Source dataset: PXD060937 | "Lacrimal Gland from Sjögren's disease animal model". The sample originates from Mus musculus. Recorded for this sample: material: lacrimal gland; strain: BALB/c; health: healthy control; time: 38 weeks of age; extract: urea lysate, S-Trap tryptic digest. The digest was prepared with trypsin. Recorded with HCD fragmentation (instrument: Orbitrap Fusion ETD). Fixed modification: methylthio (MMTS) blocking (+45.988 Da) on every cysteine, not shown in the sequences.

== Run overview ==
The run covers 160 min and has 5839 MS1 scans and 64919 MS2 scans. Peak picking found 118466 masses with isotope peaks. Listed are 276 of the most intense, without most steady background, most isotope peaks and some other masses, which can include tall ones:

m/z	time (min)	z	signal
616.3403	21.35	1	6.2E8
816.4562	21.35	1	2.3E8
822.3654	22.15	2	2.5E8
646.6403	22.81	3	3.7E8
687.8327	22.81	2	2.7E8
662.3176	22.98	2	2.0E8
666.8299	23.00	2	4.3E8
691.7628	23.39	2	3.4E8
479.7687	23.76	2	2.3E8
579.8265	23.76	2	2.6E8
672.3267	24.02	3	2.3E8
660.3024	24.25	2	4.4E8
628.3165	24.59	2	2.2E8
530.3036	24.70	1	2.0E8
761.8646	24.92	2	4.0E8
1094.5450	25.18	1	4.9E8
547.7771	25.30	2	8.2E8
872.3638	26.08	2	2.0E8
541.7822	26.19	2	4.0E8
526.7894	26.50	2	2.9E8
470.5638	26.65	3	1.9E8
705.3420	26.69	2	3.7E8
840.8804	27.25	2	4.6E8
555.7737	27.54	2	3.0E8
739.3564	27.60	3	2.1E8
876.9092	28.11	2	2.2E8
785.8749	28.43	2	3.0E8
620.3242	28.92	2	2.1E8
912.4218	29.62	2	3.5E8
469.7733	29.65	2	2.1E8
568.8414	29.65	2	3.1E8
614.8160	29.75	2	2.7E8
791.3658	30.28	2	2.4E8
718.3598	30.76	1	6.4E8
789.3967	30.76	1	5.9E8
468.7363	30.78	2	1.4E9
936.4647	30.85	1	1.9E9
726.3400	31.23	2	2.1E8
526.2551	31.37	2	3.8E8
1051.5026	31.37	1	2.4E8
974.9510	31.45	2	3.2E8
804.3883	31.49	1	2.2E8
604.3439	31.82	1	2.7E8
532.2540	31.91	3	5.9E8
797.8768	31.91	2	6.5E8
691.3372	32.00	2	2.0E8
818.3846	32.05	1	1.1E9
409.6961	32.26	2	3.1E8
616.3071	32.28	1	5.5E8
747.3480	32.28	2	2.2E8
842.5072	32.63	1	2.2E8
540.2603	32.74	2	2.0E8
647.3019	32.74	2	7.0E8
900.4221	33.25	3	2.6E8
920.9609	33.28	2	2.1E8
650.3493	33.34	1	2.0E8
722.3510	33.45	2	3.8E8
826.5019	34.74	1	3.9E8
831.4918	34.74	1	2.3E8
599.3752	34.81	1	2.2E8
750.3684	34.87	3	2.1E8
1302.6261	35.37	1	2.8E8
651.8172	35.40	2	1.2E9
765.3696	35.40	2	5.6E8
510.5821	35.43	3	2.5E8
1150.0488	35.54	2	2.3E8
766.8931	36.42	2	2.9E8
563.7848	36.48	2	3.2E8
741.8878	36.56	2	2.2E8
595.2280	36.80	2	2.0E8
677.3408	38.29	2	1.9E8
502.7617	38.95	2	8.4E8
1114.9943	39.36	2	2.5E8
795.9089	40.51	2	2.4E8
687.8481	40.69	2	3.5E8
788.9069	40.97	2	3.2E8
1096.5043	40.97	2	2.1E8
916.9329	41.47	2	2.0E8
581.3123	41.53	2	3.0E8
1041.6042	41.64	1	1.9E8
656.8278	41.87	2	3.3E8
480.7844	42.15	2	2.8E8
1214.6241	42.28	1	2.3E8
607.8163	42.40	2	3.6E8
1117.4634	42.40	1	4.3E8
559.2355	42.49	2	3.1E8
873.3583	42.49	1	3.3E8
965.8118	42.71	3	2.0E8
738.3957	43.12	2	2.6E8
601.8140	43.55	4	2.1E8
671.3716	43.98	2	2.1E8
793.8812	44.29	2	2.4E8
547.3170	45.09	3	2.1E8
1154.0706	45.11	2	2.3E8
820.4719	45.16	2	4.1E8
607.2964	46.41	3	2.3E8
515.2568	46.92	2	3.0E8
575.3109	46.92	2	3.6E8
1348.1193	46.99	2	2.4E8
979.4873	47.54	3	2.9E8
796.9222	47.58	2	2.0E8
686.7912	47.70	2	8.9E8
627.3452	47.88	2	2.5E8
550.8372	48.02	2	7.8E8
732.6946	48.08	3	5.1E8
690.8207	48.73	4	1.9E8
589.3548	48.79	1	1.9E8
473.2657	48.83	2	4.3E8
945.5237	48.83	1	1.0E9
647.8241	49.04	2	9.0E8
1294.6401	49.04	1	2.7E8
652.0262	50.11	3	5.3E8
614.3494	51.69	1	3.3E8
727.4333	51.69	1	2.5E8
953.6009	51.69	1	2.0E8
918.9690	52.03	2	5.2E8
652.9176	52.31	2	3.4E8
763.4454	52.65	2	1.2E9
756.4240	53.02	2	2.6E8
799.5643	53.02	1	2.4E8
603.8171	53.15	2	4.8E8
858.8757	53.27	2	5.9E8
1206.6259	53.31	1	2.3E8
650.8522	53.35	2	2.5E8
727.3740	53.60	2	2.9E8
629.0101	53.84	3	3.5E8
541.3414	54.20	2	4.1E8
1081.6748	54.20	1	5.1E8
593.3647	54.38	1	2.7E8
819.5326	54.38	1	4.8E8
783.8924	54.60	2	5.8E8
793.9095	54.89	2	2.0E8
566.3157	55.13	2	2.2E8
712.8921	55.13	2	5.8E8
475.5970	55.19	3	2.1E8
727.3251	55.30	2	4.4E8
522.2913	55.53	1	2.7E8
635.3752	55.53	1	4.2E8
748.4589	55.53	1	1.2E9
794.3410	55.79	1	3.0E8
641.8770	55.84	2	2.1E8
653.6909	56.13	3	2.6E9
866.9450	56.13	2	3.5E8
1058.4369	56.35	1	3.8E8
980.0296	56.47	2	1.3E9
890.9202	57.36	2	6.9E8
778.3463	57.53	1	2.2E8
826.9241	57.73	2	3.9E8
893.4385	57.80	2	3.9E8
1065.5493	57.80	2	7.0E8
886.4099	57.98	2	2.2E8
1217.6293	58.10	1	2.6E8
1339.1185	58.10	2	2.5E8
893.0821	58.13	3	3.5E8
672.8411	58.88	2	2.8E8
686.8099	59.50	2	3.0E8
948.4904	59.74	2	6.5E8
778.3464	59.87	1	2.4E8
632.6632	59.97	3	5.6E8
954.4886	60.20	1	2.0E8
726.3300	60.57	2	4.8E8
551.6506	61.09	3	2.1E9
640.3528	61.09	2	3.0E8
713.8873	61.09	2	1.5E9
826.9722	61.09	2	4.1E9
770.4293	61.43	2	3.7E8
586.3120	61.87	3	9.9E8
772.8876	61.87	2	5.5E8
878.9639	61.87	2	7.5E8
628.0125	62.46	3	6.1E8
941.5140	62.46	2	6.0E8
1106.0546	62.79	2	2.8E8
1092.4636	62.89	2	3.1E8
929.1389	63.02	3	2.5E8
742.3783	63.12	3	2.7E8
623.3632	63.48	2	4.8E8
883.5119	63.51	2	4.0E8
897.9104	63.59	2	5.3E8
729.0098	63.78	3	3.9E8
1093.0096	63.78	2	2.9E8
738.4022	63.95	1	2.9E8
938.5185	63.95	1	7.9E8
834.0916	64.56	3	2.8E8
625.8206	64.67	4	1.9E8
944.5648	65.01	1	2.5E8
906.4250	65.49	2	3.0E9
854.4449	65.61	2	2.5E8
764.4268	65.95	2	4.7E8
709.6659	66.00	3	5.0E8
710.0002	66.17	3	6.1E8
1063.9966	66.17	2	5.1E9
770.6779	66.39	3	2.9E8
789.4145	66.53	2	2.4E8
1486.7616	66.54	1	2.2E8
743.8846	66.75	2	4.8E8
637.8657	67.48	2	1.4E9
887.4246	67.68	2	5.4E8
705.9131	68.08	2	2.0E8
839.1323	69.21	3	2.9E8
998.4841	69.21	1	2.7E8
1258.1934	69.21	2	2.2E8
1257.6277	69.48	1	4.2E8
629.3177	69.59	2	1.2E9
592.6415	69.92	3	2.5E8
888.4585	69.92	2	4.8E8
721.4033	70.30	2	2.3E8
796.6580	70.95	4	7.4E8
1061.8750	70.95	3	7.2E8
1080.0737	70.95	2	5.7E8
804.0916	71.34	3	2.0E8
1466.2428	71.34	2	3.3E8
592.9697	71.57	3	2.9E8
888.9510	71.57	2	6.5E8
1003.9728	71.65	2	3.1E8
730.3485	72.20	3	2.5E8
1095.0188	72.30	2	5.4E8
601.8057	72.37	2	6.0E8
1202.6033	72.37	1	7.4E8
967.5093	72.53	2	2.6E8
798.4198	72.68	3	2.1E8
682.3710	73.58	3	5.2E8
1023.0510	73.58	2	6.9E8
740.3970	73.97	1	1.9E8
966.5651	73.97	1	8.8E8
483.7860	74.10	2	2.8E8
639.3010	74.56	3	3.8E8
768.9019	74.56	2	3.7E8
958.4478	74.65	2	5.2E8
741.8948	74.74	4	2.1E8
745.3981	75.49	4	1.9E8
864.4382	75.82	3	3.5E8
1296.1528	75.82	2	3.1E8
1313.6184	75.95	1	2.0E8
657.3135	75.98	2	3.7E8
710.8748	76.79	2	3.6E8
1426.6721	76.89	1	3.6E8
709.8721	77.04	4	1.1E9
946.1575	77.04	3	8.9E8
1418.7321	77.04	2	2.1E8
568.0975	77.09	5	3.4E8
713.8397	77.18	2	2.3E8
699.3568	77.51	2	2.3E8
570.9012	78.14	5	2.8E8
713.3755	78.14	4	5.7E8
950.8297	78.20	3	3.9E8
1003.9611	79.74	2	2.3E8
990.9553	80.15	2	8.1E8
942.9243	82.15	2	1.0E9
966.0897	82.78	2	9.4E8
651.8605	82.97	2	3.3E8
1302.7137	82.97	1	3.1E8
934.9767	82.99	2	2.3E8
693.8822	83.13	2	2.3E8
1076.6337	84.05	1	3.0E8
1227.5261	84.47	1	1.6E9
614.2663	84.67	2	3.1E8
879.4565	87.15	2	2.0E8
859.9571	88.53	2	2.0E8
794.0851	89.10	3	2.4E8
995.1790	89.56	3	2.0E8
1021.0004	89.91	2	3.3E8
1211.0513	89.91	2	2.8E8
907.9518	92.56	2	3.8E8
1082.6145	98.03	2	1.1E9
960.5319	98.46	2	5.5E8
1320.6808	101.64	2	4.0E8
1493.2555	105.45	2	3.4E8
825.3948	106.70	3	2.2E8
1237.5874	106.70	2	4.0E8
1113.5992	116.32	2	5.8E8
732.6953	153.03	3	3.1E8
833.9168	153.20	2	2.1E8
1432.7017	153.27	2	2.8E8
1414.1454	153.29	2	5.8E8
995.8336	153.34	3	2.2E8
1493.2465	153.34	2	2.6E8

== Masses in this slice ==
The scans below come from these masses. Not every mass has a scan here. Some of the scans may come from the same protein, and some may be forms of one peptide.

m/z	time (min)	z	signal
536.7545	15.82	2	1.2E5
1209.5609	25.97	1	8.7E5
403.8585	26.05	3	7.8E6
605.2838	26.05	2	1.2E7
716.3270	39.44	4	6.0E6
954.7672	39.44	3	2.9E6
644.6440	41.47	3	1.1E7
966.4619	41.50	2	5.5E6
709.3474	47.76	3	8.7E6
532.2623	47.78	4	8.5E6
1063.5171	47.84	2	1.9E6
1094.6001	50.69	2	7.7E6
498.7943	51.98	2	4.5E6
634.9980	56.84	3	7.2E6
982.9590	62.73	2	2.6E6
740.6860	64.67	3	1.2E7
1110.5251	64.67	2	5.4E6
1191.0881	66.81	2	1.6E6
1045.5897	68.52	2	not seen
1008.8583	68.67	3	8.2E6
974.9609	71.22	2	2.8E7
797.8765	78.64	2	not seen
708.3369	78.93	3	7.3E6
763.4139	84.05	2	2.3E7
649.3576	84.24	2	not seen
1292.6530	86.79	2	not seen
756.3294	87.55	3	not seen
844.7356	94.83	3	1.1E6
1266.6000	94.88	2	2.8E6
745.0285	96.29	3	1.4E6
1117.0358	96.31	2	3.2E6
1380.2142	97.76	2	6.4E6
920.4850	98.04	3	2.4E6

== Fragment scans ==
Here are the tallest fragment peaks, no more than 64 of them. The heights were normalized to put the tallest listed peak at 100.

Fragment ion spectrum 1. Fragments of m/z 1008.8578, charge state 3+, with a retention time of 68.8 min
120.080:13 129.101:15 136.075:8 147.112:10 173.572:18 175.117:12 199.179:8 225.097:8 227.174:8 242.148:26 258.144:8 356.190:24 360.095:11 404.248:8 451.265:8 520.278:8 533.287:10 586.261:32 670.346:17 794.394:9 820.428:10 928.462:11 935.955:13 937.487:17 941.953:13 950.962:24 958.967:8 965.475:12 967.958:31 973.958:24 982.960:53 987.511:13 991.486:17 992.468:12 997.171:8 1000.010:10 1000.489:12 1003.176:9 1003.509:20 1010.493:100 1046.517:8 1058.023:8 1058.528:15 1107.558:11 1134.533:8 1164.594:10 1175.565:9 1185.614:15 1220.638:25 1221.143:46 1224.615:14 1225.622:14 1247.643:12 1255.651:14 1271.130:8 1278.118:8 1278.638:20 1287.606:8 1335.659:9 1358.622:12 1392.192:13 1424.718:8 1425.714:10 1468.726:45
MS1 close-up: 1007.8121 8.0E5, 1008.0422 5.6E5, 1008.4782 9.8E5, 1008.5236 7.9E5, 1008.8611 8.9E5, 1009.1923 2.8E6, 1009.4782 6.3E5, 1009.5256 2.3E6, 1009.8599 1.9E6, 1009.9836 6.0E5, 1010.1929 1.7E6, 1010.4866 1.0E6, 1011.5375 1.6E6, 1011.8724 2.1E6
Fragment assignments: no ion series assigned
Interpretation: not identified

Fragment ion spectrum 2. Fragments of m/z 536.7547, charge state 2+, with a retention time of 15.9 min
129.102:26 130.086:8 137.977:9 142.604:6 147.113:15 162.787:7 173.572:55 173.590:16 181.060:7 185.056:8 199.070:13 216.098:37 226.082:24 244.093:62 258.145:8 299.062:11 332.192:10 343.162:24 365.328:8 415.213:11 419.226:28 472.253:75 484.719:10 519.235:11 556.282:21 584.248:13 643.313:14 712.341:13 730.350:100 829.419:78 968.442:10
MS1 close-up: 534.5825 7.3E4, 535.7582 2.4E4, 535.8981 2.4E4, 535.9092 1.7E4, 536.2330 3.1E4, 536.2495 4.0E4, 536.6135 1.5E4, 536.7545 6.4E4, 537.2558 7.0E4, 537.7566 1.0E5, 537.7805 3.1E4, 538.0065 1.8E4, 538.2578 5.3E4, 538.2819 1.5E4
Fragment assignments: y1 at 147.113, y5 at 419.226, y6 at 556.282, y7 at 643.313, y8 at 730.350, y9 at 829.419, y9^2 at 415.213, b2 at 244.093, b3 at 343.162, y1-H2O at 129.102, y1-NH3 at 130.086, y8-H2O at 712.341, b2-H2O at 226.082, a2 at 216.098
Interpretation: NEVSSHGGASK, high

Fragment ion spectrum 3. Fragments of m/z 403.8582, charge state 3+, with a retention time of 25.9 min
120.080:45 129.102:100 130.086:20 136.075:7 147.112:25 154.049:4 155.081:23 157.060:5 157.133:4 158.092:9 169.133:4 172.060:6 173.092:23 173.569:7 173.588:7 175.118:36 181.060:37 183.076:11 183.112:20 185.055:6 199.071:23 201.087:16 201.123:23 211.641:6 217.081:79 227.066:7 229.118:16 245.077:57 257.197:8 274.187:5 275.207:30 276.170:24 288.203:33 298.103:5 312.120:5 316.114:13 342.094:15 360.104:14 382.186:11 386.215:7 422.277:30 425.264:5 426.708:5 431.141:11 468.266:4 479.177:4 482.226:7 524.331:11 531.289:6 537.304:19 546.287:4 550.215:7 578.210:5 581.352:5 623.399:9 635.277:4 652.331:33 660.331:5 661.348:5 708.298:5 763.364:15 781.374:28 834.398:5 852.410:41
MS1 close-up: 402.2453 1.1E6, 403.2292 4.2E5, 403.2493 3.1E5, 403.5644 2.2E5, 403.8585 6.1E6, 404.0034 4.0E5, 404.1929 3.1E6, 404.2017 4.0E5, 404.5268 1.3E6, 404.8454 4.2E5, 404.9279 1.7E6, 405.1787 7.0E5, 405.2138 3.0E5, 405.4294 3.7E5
Fragment assignments: y1 at 147.112, y2 at 275.207, y3 at 422.277, y3^2 at 211.641, y4 at 537.304, y5 at 652.331, y6 at 781.374, y7 at 852.410, y7^2 at 426.708, b2 at 229.118, y1-H2O at 129.102, y1-NH3 at 130.086, y2-H2O at 257.197, y6-H2O at 763.364, y6-H2O^2 at 382.186, y7-H2O at 834.398, y8-H2O^2 at 482.226, a2 at 201.123, int. DEA-H2O at 298.103, int. DEA at 316.114, int. EDD-H2O at 342.094, int. EDD at 360.104, int. AEDD at 431.141, imm F at 120.080
Interpretation: LDEAEDDFKK, high

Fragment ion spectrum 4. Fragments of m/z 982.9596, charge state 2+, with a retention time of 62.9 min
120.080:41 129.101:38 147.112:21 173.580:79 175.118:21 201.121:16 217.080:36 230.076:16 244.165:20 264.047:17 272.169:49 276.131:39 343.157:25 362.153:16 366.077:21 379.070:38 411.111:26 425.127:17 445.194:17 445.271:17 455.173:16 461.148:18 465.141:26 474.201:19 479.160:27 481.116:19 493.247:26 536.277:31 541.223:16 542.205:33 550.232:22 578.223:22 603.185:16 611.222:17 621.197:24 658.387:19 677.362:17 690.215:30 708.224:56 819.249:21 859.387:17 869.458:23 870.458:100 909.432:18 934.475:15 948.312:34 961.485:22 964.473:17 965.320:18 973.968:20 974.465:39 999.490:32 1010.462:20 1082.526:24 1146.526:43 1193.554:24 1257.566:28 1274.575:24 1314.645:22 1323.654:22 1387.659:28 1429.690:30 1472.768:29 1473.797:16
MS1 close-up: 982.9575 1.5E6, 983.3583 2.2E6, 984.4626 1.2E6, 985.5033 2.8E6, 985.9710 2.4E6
Fragment assignments: y1 at 147.112, y4 at 445.271, y6 at 658.387, y8 at 870.458, y9 at 999.490, y10 at 1146.526, y11 at 1274.575, y12 at 1387.659, b4 at 479.160, b5 at 578.223, y1-H2O at 129.101, y11-NH3 at 1257.566, b4-H2O at 461.148, a5 at 550.232, precursor-H2O^2 at 973.968, int. CSE at 366.077, int. CSEV at 465.141, precursor-H2O^2 M+1 at 974.465
Interpretation: ICSEVLQM[Oxidation]EPDNVNALK, fairly high

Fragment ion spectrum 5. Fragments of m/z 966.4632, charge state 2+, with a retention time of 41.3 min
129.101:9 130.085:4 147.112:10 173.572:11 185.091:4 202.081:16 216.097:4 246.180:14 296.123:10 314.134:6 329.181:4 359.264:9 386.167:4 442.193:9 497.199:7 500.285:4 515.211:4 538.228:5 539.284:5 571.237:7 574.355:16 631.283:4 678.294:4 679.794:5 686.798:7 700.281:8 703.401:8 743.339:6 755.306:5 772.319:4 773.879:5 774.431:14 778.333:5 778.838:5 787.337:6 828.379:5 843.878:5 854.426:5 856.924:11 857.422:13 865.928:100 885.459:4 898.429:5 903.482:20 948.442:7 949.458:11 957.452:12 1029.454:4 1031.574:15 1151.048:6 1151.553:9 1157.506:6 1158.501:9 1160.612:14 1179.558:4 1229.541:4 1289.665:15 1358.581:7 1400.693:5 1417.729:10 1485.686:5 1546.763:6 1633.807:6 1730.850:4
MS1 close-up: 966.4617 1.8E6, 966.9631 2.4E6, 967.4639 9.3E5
Fragment assignments: y1 at 147.112, y2 at 246.180, y3 at 359.264, y5 at 574.355, y6 at 703.401, y7 at 774.431, y8 at 903.482, y9 at 1031.574, y10 at 1160.612, y11 at 1289.665, y12 at 1417.729, y13 at 1546.763, y13^2 at 773.879, y14 at 1633.807, y15 at 1730.850, y15^2 at 865.928, b2 at 202.081, b4 at 386.167, b5 at 515.211, b7 at 772.319, b9 at 1029.454, b10 at 1158.501, b11 at 1229.541, b12 at 1358.581, b12^2 at 679.794, b14^2 at 787.337, b15^2 at 843.878, y1-H2O at 129.101, y1-NH3 at 130.085, y8-H2O at 885.459, y12-NH3 at 1400.693, y15-H2O^2 at 856.924, y15-NH3^2 at 857.422, b5-H2O at 497.199, b10-NH3^2 at 571.237, b14-H2O^2 at 778.333, precursor-H2O^2 at 957.452, int. PS at 185.091, int. SQ at 216.097, int. PSE-H2O at 296.123, int. PSE at 314.134, int. KEA at 329.181, int. PSEQ at 442.193, int. PSEQEE at 700.281, b14-H2O^2 M+1 at 778.838
Interpretation: SNPSEQEEKEAESQLVK, high

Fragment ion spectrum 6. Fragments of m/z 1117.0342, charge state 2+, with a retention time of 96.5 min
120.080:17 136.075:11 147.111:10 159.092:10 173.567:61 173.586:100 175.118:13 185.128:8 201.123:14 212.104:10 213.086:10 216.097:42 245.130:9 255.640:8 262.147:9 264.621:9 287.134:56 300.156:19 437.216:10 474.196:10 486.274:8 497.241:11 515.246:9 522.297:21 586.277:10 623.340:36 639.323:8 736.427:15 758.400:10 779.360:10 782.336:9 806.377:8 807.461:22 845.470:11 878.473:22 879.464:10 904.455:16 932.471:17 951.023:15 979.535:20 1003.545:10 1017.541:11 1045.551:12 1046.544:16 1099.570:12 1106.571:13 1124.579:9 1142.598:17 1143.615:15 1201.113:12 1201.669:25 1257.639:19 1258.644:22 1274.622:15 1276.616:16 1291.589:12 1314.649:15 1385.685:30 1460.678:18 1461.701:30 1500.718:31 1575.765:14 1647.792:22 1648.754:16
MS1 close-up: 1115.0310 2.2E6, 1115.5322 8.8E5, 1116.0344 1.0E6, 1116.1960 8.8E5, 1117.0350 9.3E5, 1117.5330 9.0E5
Fragment assignments: y1 at 147.111, y4 at 522.297, y5 at 623.340, y6 at 736.427, y7 at 807.461, y9 at 979.535, y10 at 1142.598, y11 at 1257.639, y13 at 1385.685, y14 at 1500.718, y15 at 1647.792, b2 at 216.097, b3 at 287.134, b5 at 515.246, b6 at 586.277, y10-H2O at 1124.579, b5-H2O at 497.241, int. ALD at 300.156, imm F at 120.080, imm Y at 136.075, y11 M+1 at 1258.644
Interpretation: SQALDAFDGADYTAAITFLDK, high

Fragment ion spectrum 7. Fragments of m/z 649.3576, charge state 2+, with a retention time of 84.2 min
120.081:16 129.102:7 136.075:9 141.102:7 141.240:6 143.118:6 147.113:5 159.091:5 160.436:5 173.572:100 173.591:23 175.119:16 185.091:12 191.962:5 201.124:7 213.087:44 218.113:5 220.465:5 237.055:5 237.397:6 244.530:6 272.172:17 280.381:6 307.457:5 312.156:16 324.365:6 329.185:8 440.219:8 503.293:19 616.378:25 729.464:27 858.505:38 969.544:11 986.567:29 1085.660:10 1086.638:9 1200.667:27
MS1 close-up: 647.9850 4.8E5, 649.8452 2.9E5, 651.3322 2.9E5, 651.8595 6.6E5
Fragment assignments: y1 at 175.119, y4 at 503.293, y5 at 616.378, y6 at 729.464, y7 at 858.505, y8 at 986.567, y10 at 1200.667, b2 at 213.087, b3 at 312.156, b4 at 440.219, y8-NH3 at 969.544, a2 at 185.091, int. TQV at 329.185
Interpretation: PDVQELITQVR, high

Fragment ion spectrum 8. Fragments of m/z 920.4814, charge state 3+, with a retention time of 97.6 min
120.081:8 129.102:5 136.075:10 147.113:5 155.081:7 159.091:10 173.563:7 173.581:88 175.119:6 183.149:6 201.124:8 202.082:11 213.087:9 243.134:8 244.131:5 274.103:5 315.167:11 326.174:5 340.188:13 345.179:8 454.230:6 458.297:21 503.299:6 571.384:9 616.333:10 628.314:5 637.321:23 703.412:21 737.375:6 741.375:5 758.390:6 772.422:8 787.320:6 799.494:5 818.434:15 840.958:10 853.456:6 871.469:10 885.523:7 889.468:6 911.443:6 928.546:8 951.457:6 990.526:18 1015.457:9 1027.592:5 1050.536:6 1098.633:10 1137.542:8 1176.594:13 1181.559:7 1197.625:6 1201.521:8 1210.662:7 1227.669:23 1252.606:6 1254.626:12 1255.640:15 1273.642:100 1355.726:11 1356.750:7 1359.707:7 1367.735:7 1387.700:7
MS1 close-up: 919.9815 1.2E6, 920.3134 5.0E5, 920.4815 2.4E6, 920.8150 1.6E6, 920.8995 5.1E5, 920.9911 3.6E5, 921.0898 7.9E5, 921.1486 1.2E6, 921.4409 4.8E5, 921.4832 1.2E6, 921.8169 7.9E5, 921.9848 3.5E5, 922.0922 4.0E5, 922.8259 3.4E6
Fragment assignments: y1 at 175.119, y5 at 503.299, y7 at 703.412, y8 at 818.434, y9 at 889.468, y10 at 990.526, y12 at 1176.594, y13 at 1273.642, y13^2 at 637.321, b2 at 202.082, b3 at 315.167, b8 at 758.390, b9 at 871.469, b12 at 1210.662, y13-H2O at 1255.640, y13-H2O^2 at 628.314, b5-NH3 at 454.230, b9-H2O at 853.456, b13-H2O at 1355.726, int. PG at 155.081, int. SL at 201.124, int. LE at 243.134, int. ADS at 274.103, int. PLE at 340.188, int. PLEYL at 616.333, imm Y at 136.075
Interpretation: SNLVGMGVIPLEYLPGETADSLGLTGR, high

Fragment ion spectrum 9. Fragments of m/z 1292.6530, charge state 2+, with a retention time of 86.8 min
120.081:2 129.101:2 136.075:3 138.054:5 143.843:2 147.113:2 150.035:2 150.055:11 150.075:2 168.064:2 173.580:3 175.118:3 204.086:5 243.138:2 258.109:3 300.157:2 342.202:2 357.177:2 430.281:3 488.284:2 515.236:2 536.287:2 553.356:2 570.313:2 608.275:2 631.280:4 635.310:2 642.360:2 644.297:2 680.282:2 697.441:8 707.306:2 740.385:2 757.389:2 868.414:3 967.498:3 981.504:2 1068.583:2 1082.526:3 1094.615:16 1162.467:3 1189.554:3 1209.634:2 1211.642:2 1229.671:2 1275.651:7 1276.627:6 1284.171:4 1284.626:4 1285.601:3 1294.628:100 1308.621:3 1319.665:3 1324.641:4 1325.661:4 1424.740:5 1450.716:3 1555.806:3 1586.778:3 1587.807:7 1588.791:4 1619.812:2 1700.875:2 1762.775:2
Fragment assignments: y1 at 175.118, y4 at 430.281, y7 at 697.441, y10 at 1094.615, y11 at 1209.634, y12 at 1324.641, y14 at 1586.778, b2 at 258.109, b3 at 357.177, b6 at 644.297, b9-NH3 at 868.414, b10-NH3 at 981.504, imm Y at 136.075
Interpretation: QEVEGTAGLLYVDDPNWPGIGVVR, fairly high

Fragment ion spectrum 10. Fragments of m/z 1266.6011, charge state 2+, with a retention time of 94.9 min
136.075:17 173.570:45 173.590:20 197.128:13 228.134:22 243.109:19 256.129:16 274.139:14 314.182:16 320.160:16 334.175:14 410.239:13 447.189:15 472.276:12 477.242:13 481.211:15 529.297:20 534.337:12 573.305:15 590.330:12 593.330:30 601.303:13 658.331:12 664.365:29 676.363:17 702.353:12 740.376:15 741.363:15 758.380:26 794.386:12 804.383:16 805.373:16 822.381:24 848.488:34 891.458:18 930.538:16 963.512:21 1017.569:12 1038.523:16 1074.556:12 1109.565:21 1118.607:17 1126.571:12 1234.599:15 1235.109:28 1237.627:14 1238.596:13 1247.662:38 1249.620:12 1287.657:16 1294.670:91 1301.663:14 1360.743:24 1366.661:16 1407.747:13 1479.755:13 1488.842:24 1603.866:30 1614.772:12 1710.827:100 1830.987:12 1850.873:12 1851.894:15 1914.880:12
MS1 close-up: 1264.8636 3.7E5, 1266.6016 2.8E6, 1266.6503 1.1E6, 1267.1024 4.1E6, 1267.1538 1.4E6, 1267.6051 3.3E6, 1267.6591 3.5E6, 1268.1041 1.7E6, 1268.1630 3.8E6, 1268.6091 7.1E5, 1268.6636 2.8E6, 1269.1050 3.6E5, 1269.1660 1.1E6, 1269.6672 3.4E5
Fragment assignments: y5 at 593.330, y6 at 664.365, y8 at 848.488, y9 at 963.512, y10 at 1126.571, y12 at 1294.670, y13 at 1407.747, y16 at 1710.827, y18 at 1914.880, b3 at 243.109, b8 at 822.381, y18-CH4SO at 1850.873, b6-NH3 at 601.303, b8-CH4SO at 758.380, a8 at 794.386, precursor-CH4SO^2 at 1234.599, int. GVY at 320.160, int. YLG at 334.175, int. PAYD at 447.189, int. YLGM[Oxidation] at 481.211, imm Y at 136.075, precursor-CH4SO^2 M+1 at 1235.109
Interpretation: GQGVYLGM[Oxidation]PGCLPAYDALAGEFIK, fairly high

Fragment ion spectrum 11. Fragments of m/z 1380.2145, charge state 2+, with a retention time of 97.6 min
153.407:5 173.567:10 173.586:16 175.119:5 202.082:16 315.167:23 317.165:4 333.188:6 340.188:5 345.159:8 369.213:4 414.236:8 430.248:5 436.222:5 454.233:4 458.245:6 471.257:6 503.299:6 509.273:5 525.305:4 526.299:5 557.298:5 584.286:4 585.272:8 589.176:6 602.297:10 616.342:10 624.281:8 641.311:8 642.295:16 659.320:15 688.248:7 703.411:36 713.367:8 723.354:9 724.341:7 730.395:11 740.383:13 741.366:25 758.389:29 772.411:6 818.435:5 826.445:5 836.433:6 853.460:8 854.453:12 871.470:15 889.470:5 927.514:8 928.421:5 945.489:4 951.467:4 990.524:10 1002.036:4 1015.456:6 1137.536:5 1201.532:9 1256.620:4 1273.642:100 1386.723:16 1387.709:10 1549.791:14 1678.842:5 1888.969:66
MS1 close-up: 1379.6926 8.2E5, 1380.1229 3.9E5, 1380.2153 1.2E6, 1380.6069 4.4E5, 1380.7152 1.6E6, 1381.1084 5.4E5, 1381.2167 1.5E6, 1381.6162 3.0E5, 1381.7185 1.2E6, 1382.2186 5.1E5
The same neutral mass as scan 8, at another charge and at about the same time. Recurring here: that scan's b9, y1, y5, y7, y8, y9, y10 and y13.
Fragment assignments: y1 at 175.119, y3 at 333.188, y5 at 503.299, y7 at 703.411, y8 at 818.435, y9 at 889.470, y10 at 990.524, y13 at 1273.642, y14 at 1386.723, y15 at 1549.791, y16 at 1678.842, y18 at 1888.969, b2 at 202.082, b3 at 315.167, b4 at 414.236, b5 at 471.257, b6 at 602.297, b7 at 659.320, b8 at 758.389, b9 at 871.470, y13-NH3 at 1256.620, b5-NH3 at 454.233, b6-H2O at 584.286, b6-NH3 at 585.272, b7-H2O at 641.311, b7-NH3 at 642.295, b8-H2O at 740.383, b8-NH3 at 741.366, b9-H2O at 853.460, b9-NH3 at 854.453, a8 at 730.395, int. PLE at 340.188, int. VGMG at 345.159
Interpretation: SNLVGMGVIPLEYLPGETADSLGLTGR, high

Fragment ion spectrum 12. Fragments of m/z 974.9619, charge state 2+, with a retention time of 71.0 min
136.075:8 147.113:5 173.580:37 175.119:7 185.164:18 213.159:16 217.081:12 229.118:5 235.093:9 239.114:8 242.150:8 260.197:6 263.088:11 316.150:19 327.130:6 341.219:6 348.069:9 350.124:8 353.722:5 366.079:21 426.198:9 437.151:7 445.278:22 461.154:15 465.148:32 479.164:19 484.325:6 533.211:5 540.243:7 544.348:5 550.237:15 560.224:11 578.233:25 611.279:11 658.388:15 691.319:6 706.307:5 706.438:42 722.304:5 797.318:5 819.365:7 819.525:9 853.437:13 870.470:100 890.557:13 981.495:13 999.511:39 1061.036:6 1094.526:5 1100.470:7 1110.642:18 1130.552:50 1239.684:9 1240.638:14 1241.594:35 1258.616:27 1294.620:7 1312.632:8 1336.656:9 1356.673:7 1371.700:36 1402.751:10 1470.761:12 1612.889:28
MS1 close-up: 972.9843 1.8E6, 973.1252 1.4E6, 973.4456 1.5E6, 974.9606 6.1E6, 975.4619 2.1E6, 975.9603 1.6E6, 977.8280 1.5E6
Against scan 4, the neutral mass is about 16.00 Da lighter. Recurring here: scan 4's b4, b5, y1, y4, y6, y8 and y9. Shifted by that mass: scan 4's y10 to 1130.552.
Fragment assignments: y1 at 147.113, y2 at 260.197, y4 at 445.278, y5 at 544.348, y6 at 658.388, y8 at 870.470, y9 at 999.511, y10 at 1130.552, y11 at 1258.616, y12 at 1371.700, y13 at 1470.761, b2 at 263.088, b3 at 350.124, b4 at 479.164, b5 at 578.233, b6 at 691.319, b7 at 819.365, y8-NH3 at 853.437, y9-H2O at 981.495, y11-NH3 at 1241.594, b4-H2O at 461.154, b5-H2O at 560.224, a2 at 235.093, a5 at 550.237, int. VL-CO at 185.164, int. VL at 213.159, int. SE at 217.081, int. EV at 229.118, int. LQ at 242.150, int. SEV at 316.150, int. PDN at 327.130, int. VLQ at 341.219, int. CSE-H2O at 348.069, int. CSE at 366.079, int. PDNV at 426.198, int. CSEV at 465.148, int. PDNVN at 540.243, int. PDNVNA at 611.279
Interpretation: ICSEVLQMEPDNVNALK, high

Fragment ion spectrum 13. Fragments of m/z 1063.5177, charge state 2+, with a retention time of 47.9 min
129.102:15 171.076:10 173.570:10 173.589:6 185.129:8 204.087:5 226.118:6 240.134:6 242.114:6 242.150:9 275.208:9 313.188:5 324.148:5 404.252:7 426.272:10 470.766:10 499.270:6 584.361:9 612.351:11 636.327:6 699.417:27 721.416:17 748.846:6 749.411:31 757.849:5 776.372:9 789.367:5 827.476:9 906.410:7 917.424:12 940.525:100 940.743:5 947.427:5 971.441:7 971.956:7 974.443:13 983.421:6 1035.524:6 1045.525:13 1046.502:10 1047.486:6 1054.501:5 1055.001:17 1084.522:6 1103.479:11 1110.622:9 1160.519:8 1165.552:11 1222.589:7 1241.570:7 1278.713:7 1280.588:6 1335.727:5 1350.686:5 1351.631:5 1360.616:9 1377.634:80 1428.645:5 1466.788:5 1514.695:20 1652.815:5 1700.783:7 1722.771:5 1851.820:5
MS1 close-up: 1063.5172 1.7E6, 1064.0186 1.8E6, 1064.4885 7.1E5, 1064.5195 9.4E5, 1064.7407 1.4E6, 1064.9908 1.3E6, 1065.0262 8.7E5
Fragment assignments: y2 at 275.208, y3 at 404.252, y6 at 776.372, y9 at 1165.552, y10 at 1280.588, y11 at 1377.634, y12 at 1514.695, y12^2 at 757.849, y13 at 1700.783, b2 at 185.129, b4 at 426.272, b5 at 612.351, b6 at 749.411, b10 at 1222.589, b14 at 1722.771, b15 at 1851.820, y1-H2O at 129.102, y11-NH3 at 1360.616, y12-H2O^2 at 748.846, y14-NH3^2 at 906.410, b15-H2O^2 at 917.424, a5 at 584.361, a6 at 721.416, precursor-H2O^2 at 1054.501, precursor-NH3^2 at 1055.001, int. LQ at 242.150, int. ALQ at 313.188, int. WH at 324.148, int. ALQW at 499.270
Interpretation: LALQWHPDNFQNEEEKK, high

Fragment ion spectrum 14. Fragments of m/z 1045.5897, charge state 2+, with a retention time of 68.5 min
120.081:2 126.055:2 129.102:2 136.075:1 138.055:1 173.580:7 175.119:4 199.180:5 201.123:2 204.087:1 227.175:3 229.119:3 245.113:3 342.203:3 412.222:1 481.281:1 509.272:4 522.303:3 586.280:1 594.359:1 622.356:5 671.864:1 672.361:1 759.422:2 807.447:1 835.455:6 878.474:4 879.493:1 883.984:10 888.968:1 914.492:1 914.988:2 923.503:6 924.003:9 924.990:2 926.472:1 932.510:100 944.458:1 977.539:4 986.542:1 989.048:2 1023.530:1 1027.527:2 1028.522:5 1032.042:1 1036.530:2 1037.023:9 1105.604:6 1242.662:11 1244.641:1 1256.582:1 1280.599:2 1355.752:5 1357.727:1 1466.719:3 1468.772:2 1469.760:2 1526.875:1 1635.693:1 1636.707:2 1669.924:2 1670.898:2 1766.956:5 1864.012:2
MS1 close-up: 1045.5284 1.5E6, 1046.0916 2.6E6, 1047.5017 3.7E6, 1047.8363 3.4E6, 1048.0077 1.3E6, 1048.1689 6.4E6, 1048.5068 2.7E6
Fragment assignments: y1 at 175.119, y4 at 522.303, y7 at 878.474, y8 at 977.539, y9 at 1105.604, y10 at 1242.662, y11 at 1355.752, y15 at 1669.924, y15^2 at 835.455, y16 at 1766.956, y16^2 at 883.984, y17 at 1864.012, y17^2 at 932.510, y18^2 at 989.048, b2 at 227.175, b7 at 622.356, y17-H2O^2 at 923.503, y17-NH3^2 at 924.003, b17-NH3^2 at 914.492, a2 at 199.180, a7 at 594.359, int. PGSGI at 412.222, int. PPGSGI at 509.272, imm Y at 136.075, b17-NH3^2 M+1 at 914.988
Interpretation: IIPPGSGIIHQVNLEYLAR, high

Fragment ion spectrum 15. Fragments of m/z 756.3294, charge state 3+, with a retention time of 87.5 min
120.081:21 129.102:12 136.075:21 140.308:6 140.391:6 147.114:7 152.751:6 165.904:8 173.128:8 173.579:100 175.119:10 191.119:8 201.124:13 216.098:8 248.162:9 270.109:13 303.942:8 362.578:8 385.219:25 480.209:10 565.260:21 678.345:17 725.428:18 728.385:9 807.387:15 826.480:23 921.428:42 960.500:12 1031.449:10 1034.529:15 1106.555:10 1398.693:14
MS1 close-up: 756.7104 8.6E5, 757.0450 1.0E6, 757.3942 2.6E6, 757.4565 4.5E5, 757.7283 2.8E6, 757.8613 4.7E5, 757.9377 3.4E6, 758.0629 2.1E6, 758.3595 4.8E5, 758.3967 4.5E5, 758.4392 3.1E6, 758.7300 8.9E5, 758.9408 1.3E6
Fragment assignments: y1 at 175.119, y4 at 565.260, y5 at 678.345, y6 at 807.387, y7 at 921.428, imm Y at 136.075
Interpretation: YCAYNIGDQSAINELMQMR picked at isotope +1, fairly high

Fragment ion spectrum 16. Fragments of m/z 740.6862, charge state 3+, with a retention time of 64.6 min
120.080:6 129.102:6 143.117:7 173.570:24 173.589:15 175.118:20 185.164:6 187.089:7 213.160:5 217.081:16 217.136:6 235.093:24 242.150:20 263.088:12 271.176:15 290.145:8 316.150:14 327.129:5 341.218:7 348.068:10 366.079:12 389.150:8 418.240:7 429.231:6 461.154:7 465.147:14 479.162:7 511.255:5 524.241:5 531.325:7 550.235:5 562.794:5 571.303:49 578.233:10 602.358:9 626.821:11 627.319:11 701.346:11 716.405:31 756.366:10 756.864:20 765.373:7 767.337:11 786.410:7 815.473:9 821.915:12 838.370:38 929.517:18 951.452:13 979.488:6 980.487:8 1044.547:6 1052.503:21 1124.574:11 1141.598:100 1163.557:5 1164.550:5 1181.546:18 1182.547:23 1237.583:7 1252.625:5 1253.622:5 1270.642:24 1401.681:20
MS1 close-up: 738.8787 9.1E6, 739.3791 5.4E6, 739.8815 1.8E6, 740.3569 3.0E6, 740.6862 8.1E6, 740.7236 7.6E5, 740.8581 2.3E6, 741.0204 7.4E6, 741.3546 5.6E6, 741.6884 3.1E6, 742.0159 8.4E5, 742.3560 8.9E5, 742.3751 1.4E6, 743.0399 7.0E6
Compared with scan 12, the neutral mass is about 271.13 Da heavier. Recurring here: that scan's b2, b4 and b5. Moved by the same mass: scan 12's y1 to 418.240 (y3 here), y2 to 531.325 (y4 here), y4 to 716.405 (y6 here), y5 to 815.473 (y7 here), y6 to 929.517 (y8 here).
Fragment assignments: y1 at 175.118, y2 at 290.145, y3 at 418.240, y4 at 531.325, y5 at 602.358, y6 at 716.405, y7 at 815.473, y8 at 929.517, y9 at 1044.547, y10 at 1141.598, y10^2 at 571.303, y11 at 1270.642, y12 at 1401.681, y12^2 at 701.346, y13^2 at 765.373, y14^2 at 821.915, y17^2 at 979.488, b2 at 263.088, b4 at 479.162, b5 at 578.233, y10-NH3 at 1124.574, y10-NH3^2 at 562.794, y11-H2O at 1252.625, y11-NH3 at 1253.622, y11-H2O^2 at 626.821, y13-H2O^2 at 756.366, y13-NH3^2 at 756.864, b4-H2O at 461.154, a2 at 235.093, a5 at 550.235, int. VL-CO at 185.164, int. VL at 213.160, int. SE at 217.081, int. LQ at 242.150, int. SEV at 316.150, int. PDN at 327.129, int. VLQ at 341.218, int. CSE-H2O at 348.068, int. CSE at 366.079, int. QME at 389.150, int. CSEV at 465.147, y11-H2O^2 M+1 at 627.319
Interpretation: ICSEVLQMEPDNVNALKDR, high

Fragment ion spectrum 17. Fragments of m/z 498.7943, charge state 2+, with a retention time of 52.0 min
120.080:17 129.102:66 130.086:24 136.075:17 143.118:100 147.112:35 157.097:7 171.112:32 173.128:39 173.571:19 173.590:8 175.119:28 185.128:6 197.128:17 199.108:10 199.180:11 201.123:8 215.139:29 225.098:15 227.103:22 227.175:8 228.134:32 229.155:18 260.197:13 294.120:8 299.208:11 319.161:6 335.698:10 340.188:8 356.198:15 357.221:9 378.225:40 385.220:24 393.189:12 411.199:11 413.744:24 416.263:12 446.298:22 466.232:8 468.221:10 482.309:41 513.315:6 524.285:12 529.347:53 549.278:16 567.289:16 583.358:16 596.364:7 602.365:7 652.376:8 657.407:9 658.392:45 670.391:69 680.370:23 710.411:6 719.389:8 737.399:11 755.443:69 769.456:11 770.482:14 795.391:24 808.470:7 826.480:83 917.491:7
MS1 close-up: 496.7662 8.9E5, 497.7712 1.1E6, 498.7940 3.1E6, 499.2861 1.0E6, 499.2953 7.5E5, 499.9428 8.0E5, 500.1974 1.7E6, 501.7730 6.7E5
Fragment assignments: y1 at 147.112, y2 at 260.197, y4 at 446.298, y5 at 583.358, y6 at 670.391, y6^2 at 335.698, y7 at 769.456, y8 at 826.480, y8^2 at 413.744, b2 at 171.112, b3 at 228.134, b8 at 737.399, y1-H2O at 129.102, y1-NH3 at 130.086, y6-H2O at 652.376, y8-H2O at 808.470, b8-H2O at 719.389, a2 at 143.118, int. VSHS at 411.199
Interpretation: GLGVSHSVLK, high

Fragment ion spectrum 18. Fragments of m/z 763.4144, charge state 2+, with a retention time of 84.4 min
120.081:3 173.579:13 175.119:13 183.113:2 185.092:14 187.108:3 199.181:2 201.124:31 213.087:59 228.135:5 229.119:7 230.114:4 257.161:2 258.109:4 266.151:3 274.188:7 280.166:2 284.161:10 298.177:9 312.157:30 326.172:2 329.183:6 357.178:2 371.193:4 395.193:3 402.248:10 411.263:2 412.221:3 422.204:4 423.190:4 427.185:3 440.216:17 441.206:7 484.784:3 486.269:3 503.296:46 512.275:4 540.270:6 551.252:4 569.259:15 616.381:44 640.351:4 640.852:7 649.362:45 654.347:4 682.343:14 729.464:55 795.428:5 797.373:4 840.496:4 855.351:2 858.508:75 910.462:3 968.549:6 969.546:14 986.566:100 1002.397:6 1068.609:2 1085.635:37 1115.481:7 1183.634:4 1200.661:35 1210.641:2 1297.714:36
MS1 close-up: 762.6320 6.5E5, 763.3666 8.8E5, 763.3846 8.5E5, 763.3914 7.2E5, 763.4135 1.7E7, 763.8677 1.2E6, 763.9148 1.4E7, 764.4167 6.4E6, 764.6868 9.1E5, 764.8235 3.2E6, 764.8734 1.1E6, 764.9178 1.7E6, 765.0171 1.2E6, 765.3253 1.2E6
Relative to scan 7, this peptide measures about 228.11 Da heavier. The peaks in common include that scan's y1, y4, y5, y6, y7, y8 and y10. Shifted by that mass: scan 7's b3 to 540.270 (b5 here).
Fragment assignments: y1 at 175.119, y2 at 274.188, y3 at 402.248, y4 at 503.296, y5 at 616.381, y6 at 729.464, y7 at 858.508, y8 at 986.566, y9 at 1085.635, y10 at 1200.661, y11 at 1297.714, y11^2 at 649.362, b2 at 229.119, b3 at 326.172, b5 at 540.270, b7 at 797.373, b8 at 910.462, y2-NH3 at 257.161, y4-NH3 at 486.269, y7-H2O at 840.496, y8-H2O at 968.549, y8-NH3 at 969.546, y8-H2O^2 at 484.784, y9-NH3 at 1068.609, y10-NH3 at 1183.634, y11-H2O^2 at 640.351, y11-NH3^2 at 640.852, b4-H2O at 423.190, a2 at 201.124, a3 at 298.177, a5 at 512.275, int. PD-CO at 185.092, int. PD at 213.087, int. VQ at 228.135, int. TQ at 230.114, int. QE at 258.109, int. PDV at 312.157, int. TQV at 329.183, int. VQE at 357.178, int. QEL at 371.193, int. PDVQ at 440.216, int. PDVQE at 569.259, int. PDVQEL at 682.343
Interpretation: DLPDVQELITQVR, high

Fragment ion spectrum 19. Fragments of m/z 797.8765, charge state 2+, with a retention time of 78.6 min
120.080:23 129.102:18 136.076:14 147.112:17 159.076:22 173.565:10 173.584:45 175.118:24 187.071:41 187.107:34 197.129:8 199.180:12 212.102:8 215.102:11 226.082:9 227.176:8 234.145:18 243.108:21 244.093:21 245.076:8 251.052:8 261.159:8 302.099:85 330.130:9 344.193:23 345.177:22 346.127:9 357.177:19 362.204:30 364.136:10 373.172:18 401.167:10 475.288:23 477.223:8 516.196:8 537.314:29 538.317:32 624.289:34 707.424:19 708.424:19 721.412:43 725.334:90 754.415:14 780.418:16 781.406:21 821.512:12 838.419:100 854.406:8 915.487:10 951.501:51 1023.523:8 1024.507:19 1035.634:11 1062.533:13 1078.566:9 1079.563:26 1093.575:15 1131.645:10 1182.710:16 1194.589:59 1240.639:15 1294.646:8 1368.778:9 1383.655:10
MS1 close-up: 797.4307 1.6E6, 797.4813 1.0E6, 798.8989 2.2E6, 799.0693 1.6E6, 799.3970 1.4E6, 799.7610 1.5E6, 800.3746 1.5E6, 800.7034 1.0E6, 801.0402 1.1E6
Fragment assignments: y1 at 147.112, y2 at 234.145, y3 at 362.204, y4 at 475.288, y5 at 624.289, y6 at 725.334, y7 at 838.419, y8 at 951.501, y9 at 1079.563, y10 at 1194.589, b2 at 187.071, b3 at 302.099, b4 at 401.167, b5 at 516.196, y1-H2O at 129.102, y3-H2O at 344.193, y3-NH3 at 345.177, y9-NH3 at 1062.533, a2 at 159.076, a4 at 373.172, int. DV-CO at 187.107, int. LI-CO at 199.180, int. DV at 215.102, int. LI at 227.176, int. DQ at 244.093, int. ED at 245.076, int. TC at 251.052, int. DVD at 330.130, int. ITC-H2O at 346.127, int. DQL at 357.177, int. ITC at 364.136, int. LITC at 477.223
Interpretation: GEDVDQLITCIQSK, high

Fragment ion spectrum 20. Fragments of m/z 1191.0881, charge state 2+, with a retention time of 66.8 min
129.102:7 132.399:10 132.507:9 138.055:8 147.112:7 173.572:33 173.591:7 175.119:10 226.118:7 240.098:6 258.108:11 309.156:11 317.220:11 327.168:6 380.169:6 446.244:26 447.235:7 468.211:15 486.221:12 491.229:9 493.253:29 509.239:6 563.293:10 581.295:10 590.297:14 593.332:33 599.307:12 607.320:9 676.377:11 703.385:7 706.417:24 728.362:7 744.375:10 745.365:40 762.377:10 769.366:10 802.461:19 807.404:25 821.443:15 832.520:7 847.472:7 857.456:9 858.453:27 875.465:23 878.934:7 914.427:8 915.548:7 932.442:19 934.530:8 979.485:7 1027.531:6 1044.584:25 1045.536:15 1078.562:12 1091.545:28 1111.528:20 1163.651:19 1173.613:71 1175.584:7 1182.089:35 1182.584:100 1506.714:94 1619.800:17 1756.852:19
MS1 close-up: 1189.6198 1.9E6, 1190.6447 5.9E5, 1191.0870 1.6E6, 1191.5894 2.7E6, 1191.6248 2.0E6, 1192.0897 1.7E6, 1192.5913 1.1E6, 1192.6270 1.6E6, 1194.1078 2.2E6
Fragment assignments: y1 at 175.119, y4 at 446.244, y7 at 807.404, y14 at 1506.714, y15 at 1619.800, y16 at 1756.852, y16^2 at 878.934, y20^2 at 1091.545, b8 at 875.465, b5-NH3 at 509.239, b6-H2O at 607.320, b7-H2O at 744.375, b7-NH3 at 745.365, b8-H2O at 857.456, b8-NH3 at 858.453, precursor-H2O^2 at 1182.089, precursor-NH3^2 at 1182.584, int. PQ at 226.118, int. DAA at 258.108, int. PQT-H2O at 309.156, int. PQT at 327.168, int. PQTVH at 563.293, int. PQTVHL at 676.377
Interpretation: QAPQTVHLPSGETLDVFDAAER, fairly high

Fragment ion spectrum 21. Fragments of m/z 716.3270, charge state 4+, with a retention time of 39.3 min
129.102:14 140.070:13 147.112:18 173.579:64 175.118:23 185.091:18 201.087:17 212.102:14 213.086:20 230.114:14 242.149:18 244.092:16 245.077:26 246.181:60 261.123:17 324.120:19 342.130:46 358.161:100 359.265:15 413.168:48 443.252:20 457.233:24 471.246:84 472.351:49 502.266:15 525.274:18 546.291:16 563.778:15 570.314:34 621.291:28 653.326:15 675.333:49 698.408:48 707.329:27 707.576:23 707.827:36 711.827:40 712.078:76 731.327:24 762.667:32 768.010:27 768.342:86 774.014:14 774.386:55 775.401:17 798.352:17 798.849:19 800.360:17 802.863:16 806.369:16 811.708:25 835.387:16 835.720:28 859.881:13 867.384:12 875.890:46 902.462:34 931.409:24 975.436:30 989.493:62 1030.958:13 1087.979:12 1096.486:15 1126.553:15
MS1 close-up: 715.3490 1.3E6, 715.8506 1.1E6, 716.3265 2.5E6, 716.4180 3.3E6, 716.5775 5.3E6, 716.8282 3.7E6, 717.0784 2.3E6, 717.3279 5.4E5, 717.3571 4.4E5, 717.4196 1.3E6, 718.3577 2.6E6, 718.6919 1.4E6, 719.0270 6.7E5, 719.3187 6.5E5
Fragment assignments: y1 at 175.118, y4 at 546.291, y5 at 675.333, y7 at 902.462, y8 at 989.493, y9 at 1126.553, y9^2 at 563.778, y10^2 at 621.291, y14^2 at 875.890, y16^2 at 975.436, y18^2 at 1096.486, y18^3 at 731.327, y19^3 at 774.014, y20^3 at 811.708, y21^3 at 835.387, b2 at 230.114, y13-H2O^2 at 798.352, y13-NH3^2 at 798.849, y15-NH3^2 at 931.409, y17-NH3^2 at 1030.958, y18-NH3^2 at 1087.979, b2-H2O at 212.102, b2-NH3 at 213.086, b3-NH3 at 342.130, b4-NH3 at 413.168, b6-H2O at 653.326, b15-H2O^2 at 859.881, precursor-H2O^4 at 711.827, precursor-NH3^4 at 712.078, int. EA at 201.087, int. LQ at 242.149, int. ED at 245.077, int. VEE at 358.161, int. VEEL at 471.246, y21^3 M+1 at 835.720
Interpretation: QTEALQNQAQHQEDDHSQVEELER, high

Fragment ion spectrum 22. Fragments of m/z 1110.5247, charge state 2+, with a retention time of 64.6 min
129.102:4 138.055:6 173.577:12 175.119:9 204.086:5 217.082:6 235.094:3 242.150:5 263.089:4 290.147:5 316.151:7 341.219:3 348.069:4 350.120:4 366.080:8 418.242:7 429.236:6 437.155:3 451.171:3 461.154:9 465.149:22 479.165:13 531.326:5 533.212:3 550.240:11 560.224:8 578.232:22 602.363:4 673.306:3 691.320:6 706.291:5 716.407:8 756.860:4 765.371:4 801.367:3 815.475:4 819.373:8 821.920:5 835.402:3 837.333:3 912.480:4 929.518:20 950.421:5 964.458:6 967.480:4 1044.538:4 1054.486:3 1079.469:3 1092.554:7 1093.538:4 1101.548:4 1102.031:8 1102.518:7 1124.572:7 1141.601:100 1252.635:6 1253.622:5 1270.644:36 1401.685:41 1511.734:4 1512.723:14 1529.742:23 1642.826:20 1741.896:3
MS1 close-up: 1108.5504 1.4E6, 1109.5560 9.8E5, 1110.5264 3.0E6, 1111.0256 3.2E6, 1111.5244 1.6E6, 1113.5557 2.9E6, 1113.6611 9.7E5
Same neutral mass as scan 16, at another charge and at about the same time. The peaks in common include scan 16's y7, y8, y9, y10, y11, y12, y13^2 and y14^2.
Fragment assignments: y1 at 175.119, y2 at 290.147, y3 at 418.242, y4 at 531.326, y5 at 602.363, y6 at 716.407, y7 at 815.475, y8 at 929.518, y9 at 1044.538, y10 at 1141.601, y11 at 1270.644, y12 at 1401.685, y13 at 1529.742, y13^2 at 765.371, y14 at 1642.826, y14^2 at 821.920, y15 at 1741.896, b2 at 263.089, b3 at 350.120, b4 at 479.165, b5 at 578.232, b6 at 691.320, b7 at 819.373, b8 at 950.421, b9 at 1079.469, y10-NH3 at 1124.572, y11-H2O at 1252.635, y11-NH3 at 1253.622, y13-H2O at 1511.734, y13-NH3 at 1512.723, y13-NH3^2 at 756.860, b4-H2O at 461.154, b5-H2O at 560.224, b6-H2O at 673.306, b7-H2O at 801.367, a2 at 235.094, a4 at 451.171, a5 at 550.240, int. SE at 217.082, int. LQ at 242.150, int. SEV at 316.151, int. VLQ at 341.219, int. CSE-H2O at 348.069, int. CSE at 366.080, int. SEVL at 429.236, int. CSEV at 465.149
Interpretation: ICSEVLQMEPDNVNALKDR, high

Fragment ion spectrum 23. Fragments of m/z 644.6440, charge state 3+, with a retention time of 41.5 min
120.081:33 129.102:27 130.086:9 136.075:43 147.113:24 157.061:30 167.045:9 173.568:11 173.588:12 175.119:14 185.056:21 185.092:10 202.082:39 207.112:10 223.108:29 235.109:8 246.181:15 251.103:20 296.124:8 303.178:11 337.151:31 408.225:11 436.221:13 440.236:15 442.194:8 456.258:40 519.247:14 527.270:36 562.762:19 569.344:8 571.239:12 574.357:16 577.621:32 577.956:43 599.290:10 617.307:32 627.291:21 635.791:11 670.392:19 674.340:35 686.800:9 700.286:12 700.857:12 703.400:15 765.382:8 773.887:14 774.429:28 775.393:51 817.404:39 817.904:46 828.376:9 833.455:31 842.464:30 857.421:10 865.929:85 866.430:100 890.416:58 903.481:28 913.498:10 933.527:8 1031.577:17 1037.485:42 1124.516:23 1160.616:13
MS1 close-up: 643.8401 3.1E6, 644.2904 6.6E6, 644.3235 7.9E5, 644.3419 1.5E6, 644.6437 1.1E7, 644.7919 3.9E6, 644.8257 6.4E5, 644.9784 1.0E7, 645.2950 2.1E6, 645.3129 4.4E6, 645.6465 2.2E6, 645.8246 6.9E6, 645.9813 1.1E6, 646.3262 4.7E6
Same neutral mass as scan 5, in a different charge state and at about the same time. Recurring here: that scan's y5, y6, y7, y8, y9, y10, y13^2 and y15^2.
Fragment assignments: y1 at 147.113, y2 at 246.181, y5 at 574.357, y6 at 703.400, y7 at 774.429, y8 at 903.481, y9 at 1031.577, y10 at 1160.616, y13^2 at 773.887, y14^2 at 817.404, y15^2 at 865.929, y15^3 at 577.621, b2 at 202.082, y1-H2O at 129.102, y1-NH3 at 130.086, y12-NH3^2 at 700.857, y13-NH3^2 at 765.382, y15-NH3^2 at 857.421, b2-NH3 at 185.056, b10-NH3^2 at 571.239, int. PSEQ at 442.194, y15^3 M+1 at 577.956, y14^2 M+1 at 817.904, y15^2 M+1 at 866.430
Interpretation: SNPSEQEEKEAESQLVK, high

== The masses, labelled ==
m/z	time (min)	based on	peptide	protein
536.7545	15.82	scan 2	NEVSSHGGASK	Srp68
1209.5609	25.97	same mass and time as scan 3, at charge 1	LDEAEDDFKK	Dnajc3
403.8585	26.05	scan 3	LDEAEDDFKK	Dnajc3
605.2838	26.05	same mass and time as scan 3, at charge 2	LDEAEDDFKK	Dnajc3
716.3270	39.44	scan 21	QTEALQNQAQHQEDDHSQVEELER	Pdxdc1
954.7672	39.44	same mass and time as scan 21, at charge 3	QTEALQNQAQHQEDDHSQVEELER	Pdxdc1
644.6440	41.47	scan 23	SNPSEQEEKEAESQLVK	Dnajc3
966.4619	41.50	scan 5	SNPSEQEEKEAESQLVK	Dnajc3
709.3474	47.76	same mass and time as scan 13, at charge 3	LALQWHPDNFQNEEEKK	Dnajc3
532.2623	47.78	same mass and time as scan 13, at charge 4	LALQWHPDNFQNEEEKK	Dnajc3
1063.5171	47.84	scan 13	LALQWHPDNFQNEEEKK	Dnajc3
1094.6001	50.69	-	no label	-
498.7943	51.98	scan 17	GLGVSHSVLK	Uqcrc2
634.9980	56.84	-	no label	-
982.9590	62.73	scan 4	ICSEVLQM[Oxidation]EPDNVNALK	Dnajc3
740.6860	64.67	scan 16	ICSEVLQMEPDNVNALKDR	Dnajc3
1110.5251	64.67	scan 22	ICSEVLQMEPDNVNALKDR	Dnajc3
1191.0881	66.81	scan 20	QAPQTVHLPSGETLDVFDAAER	Aco1
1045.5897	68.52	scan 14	IIPPGSGIIHQVNLEYLAR	Aco1
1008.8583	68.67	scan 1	no label	-
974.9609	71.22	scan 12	ICSEVLQMEPDNVNALK	Dnajc3
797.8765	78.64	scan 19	GEDVDQLITCIQSK	Pdxdc1
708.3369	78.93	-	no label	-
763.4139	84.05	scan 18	DLPDVQELITQVR	Srp68
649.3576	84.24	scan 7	PDVQELITQVR	Srp68
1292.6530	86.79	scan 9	QEVEGTAGLLYVDDPNWPGIGVVR	Pdxdc1
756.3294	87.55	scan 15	YCAYNIGDQSAINELMQMR picked at isotope +1	Srp68
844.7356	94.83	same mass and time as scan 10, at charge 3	GQGVYLGM[Oxidation]PGCLPAYDALAGEFIK	Erp29
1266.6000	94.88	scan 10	GQGVYLGM[Oxidation]PGCLPAYDALAGEFIK	Erp29
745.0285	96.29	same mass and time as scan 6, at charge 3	SQALDAFDGADYTAAITFLDK	Dnajc3
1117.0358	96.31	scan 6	SQALDAFDGADYTAAITFLDK	Dnajc3
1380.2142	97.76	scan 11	SNLVGMGVIPLEYLPGETADSLGLTGR	Aco1
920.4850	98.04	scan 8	SNLVGMGVIPLEYLPGETADSLGLTGR	Aco1

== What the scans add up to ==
- Scans 2, 7, 15 and 18: 4 peptides of Signal recognition particle subunit SRP68 (Srp68, Q8BMA6). These scans cover residues 245-263, 493-503 and 508-520 of its 625 residues.
- Scans 3, 4, 5, 6, 12, 13, 16, 22 and 23: 6 peptides of DnaJ homolog subfamily C member 3 (Dnajc3, Q91YW3). These scans cover residues 121-130, 134-150, 159-179, 328-346 and 417-433 of its 504 residues.
- Scans 8, 11, 14 and 20: 3 peptides of Cytoplasmic aconitate hydratase (Aco1, P28271). These scans cover residues 169-187, 737-758 and 806-832 of its 889 residues.
- Scans 9, 19 and 21: 3 peptides of Pyridoxal-dependent decarboxylase domain-containing protein 1 (Pdxdc1, Q99K01). These scans cover residues 472-485, 501-524 and 762-785 of its 787 residues.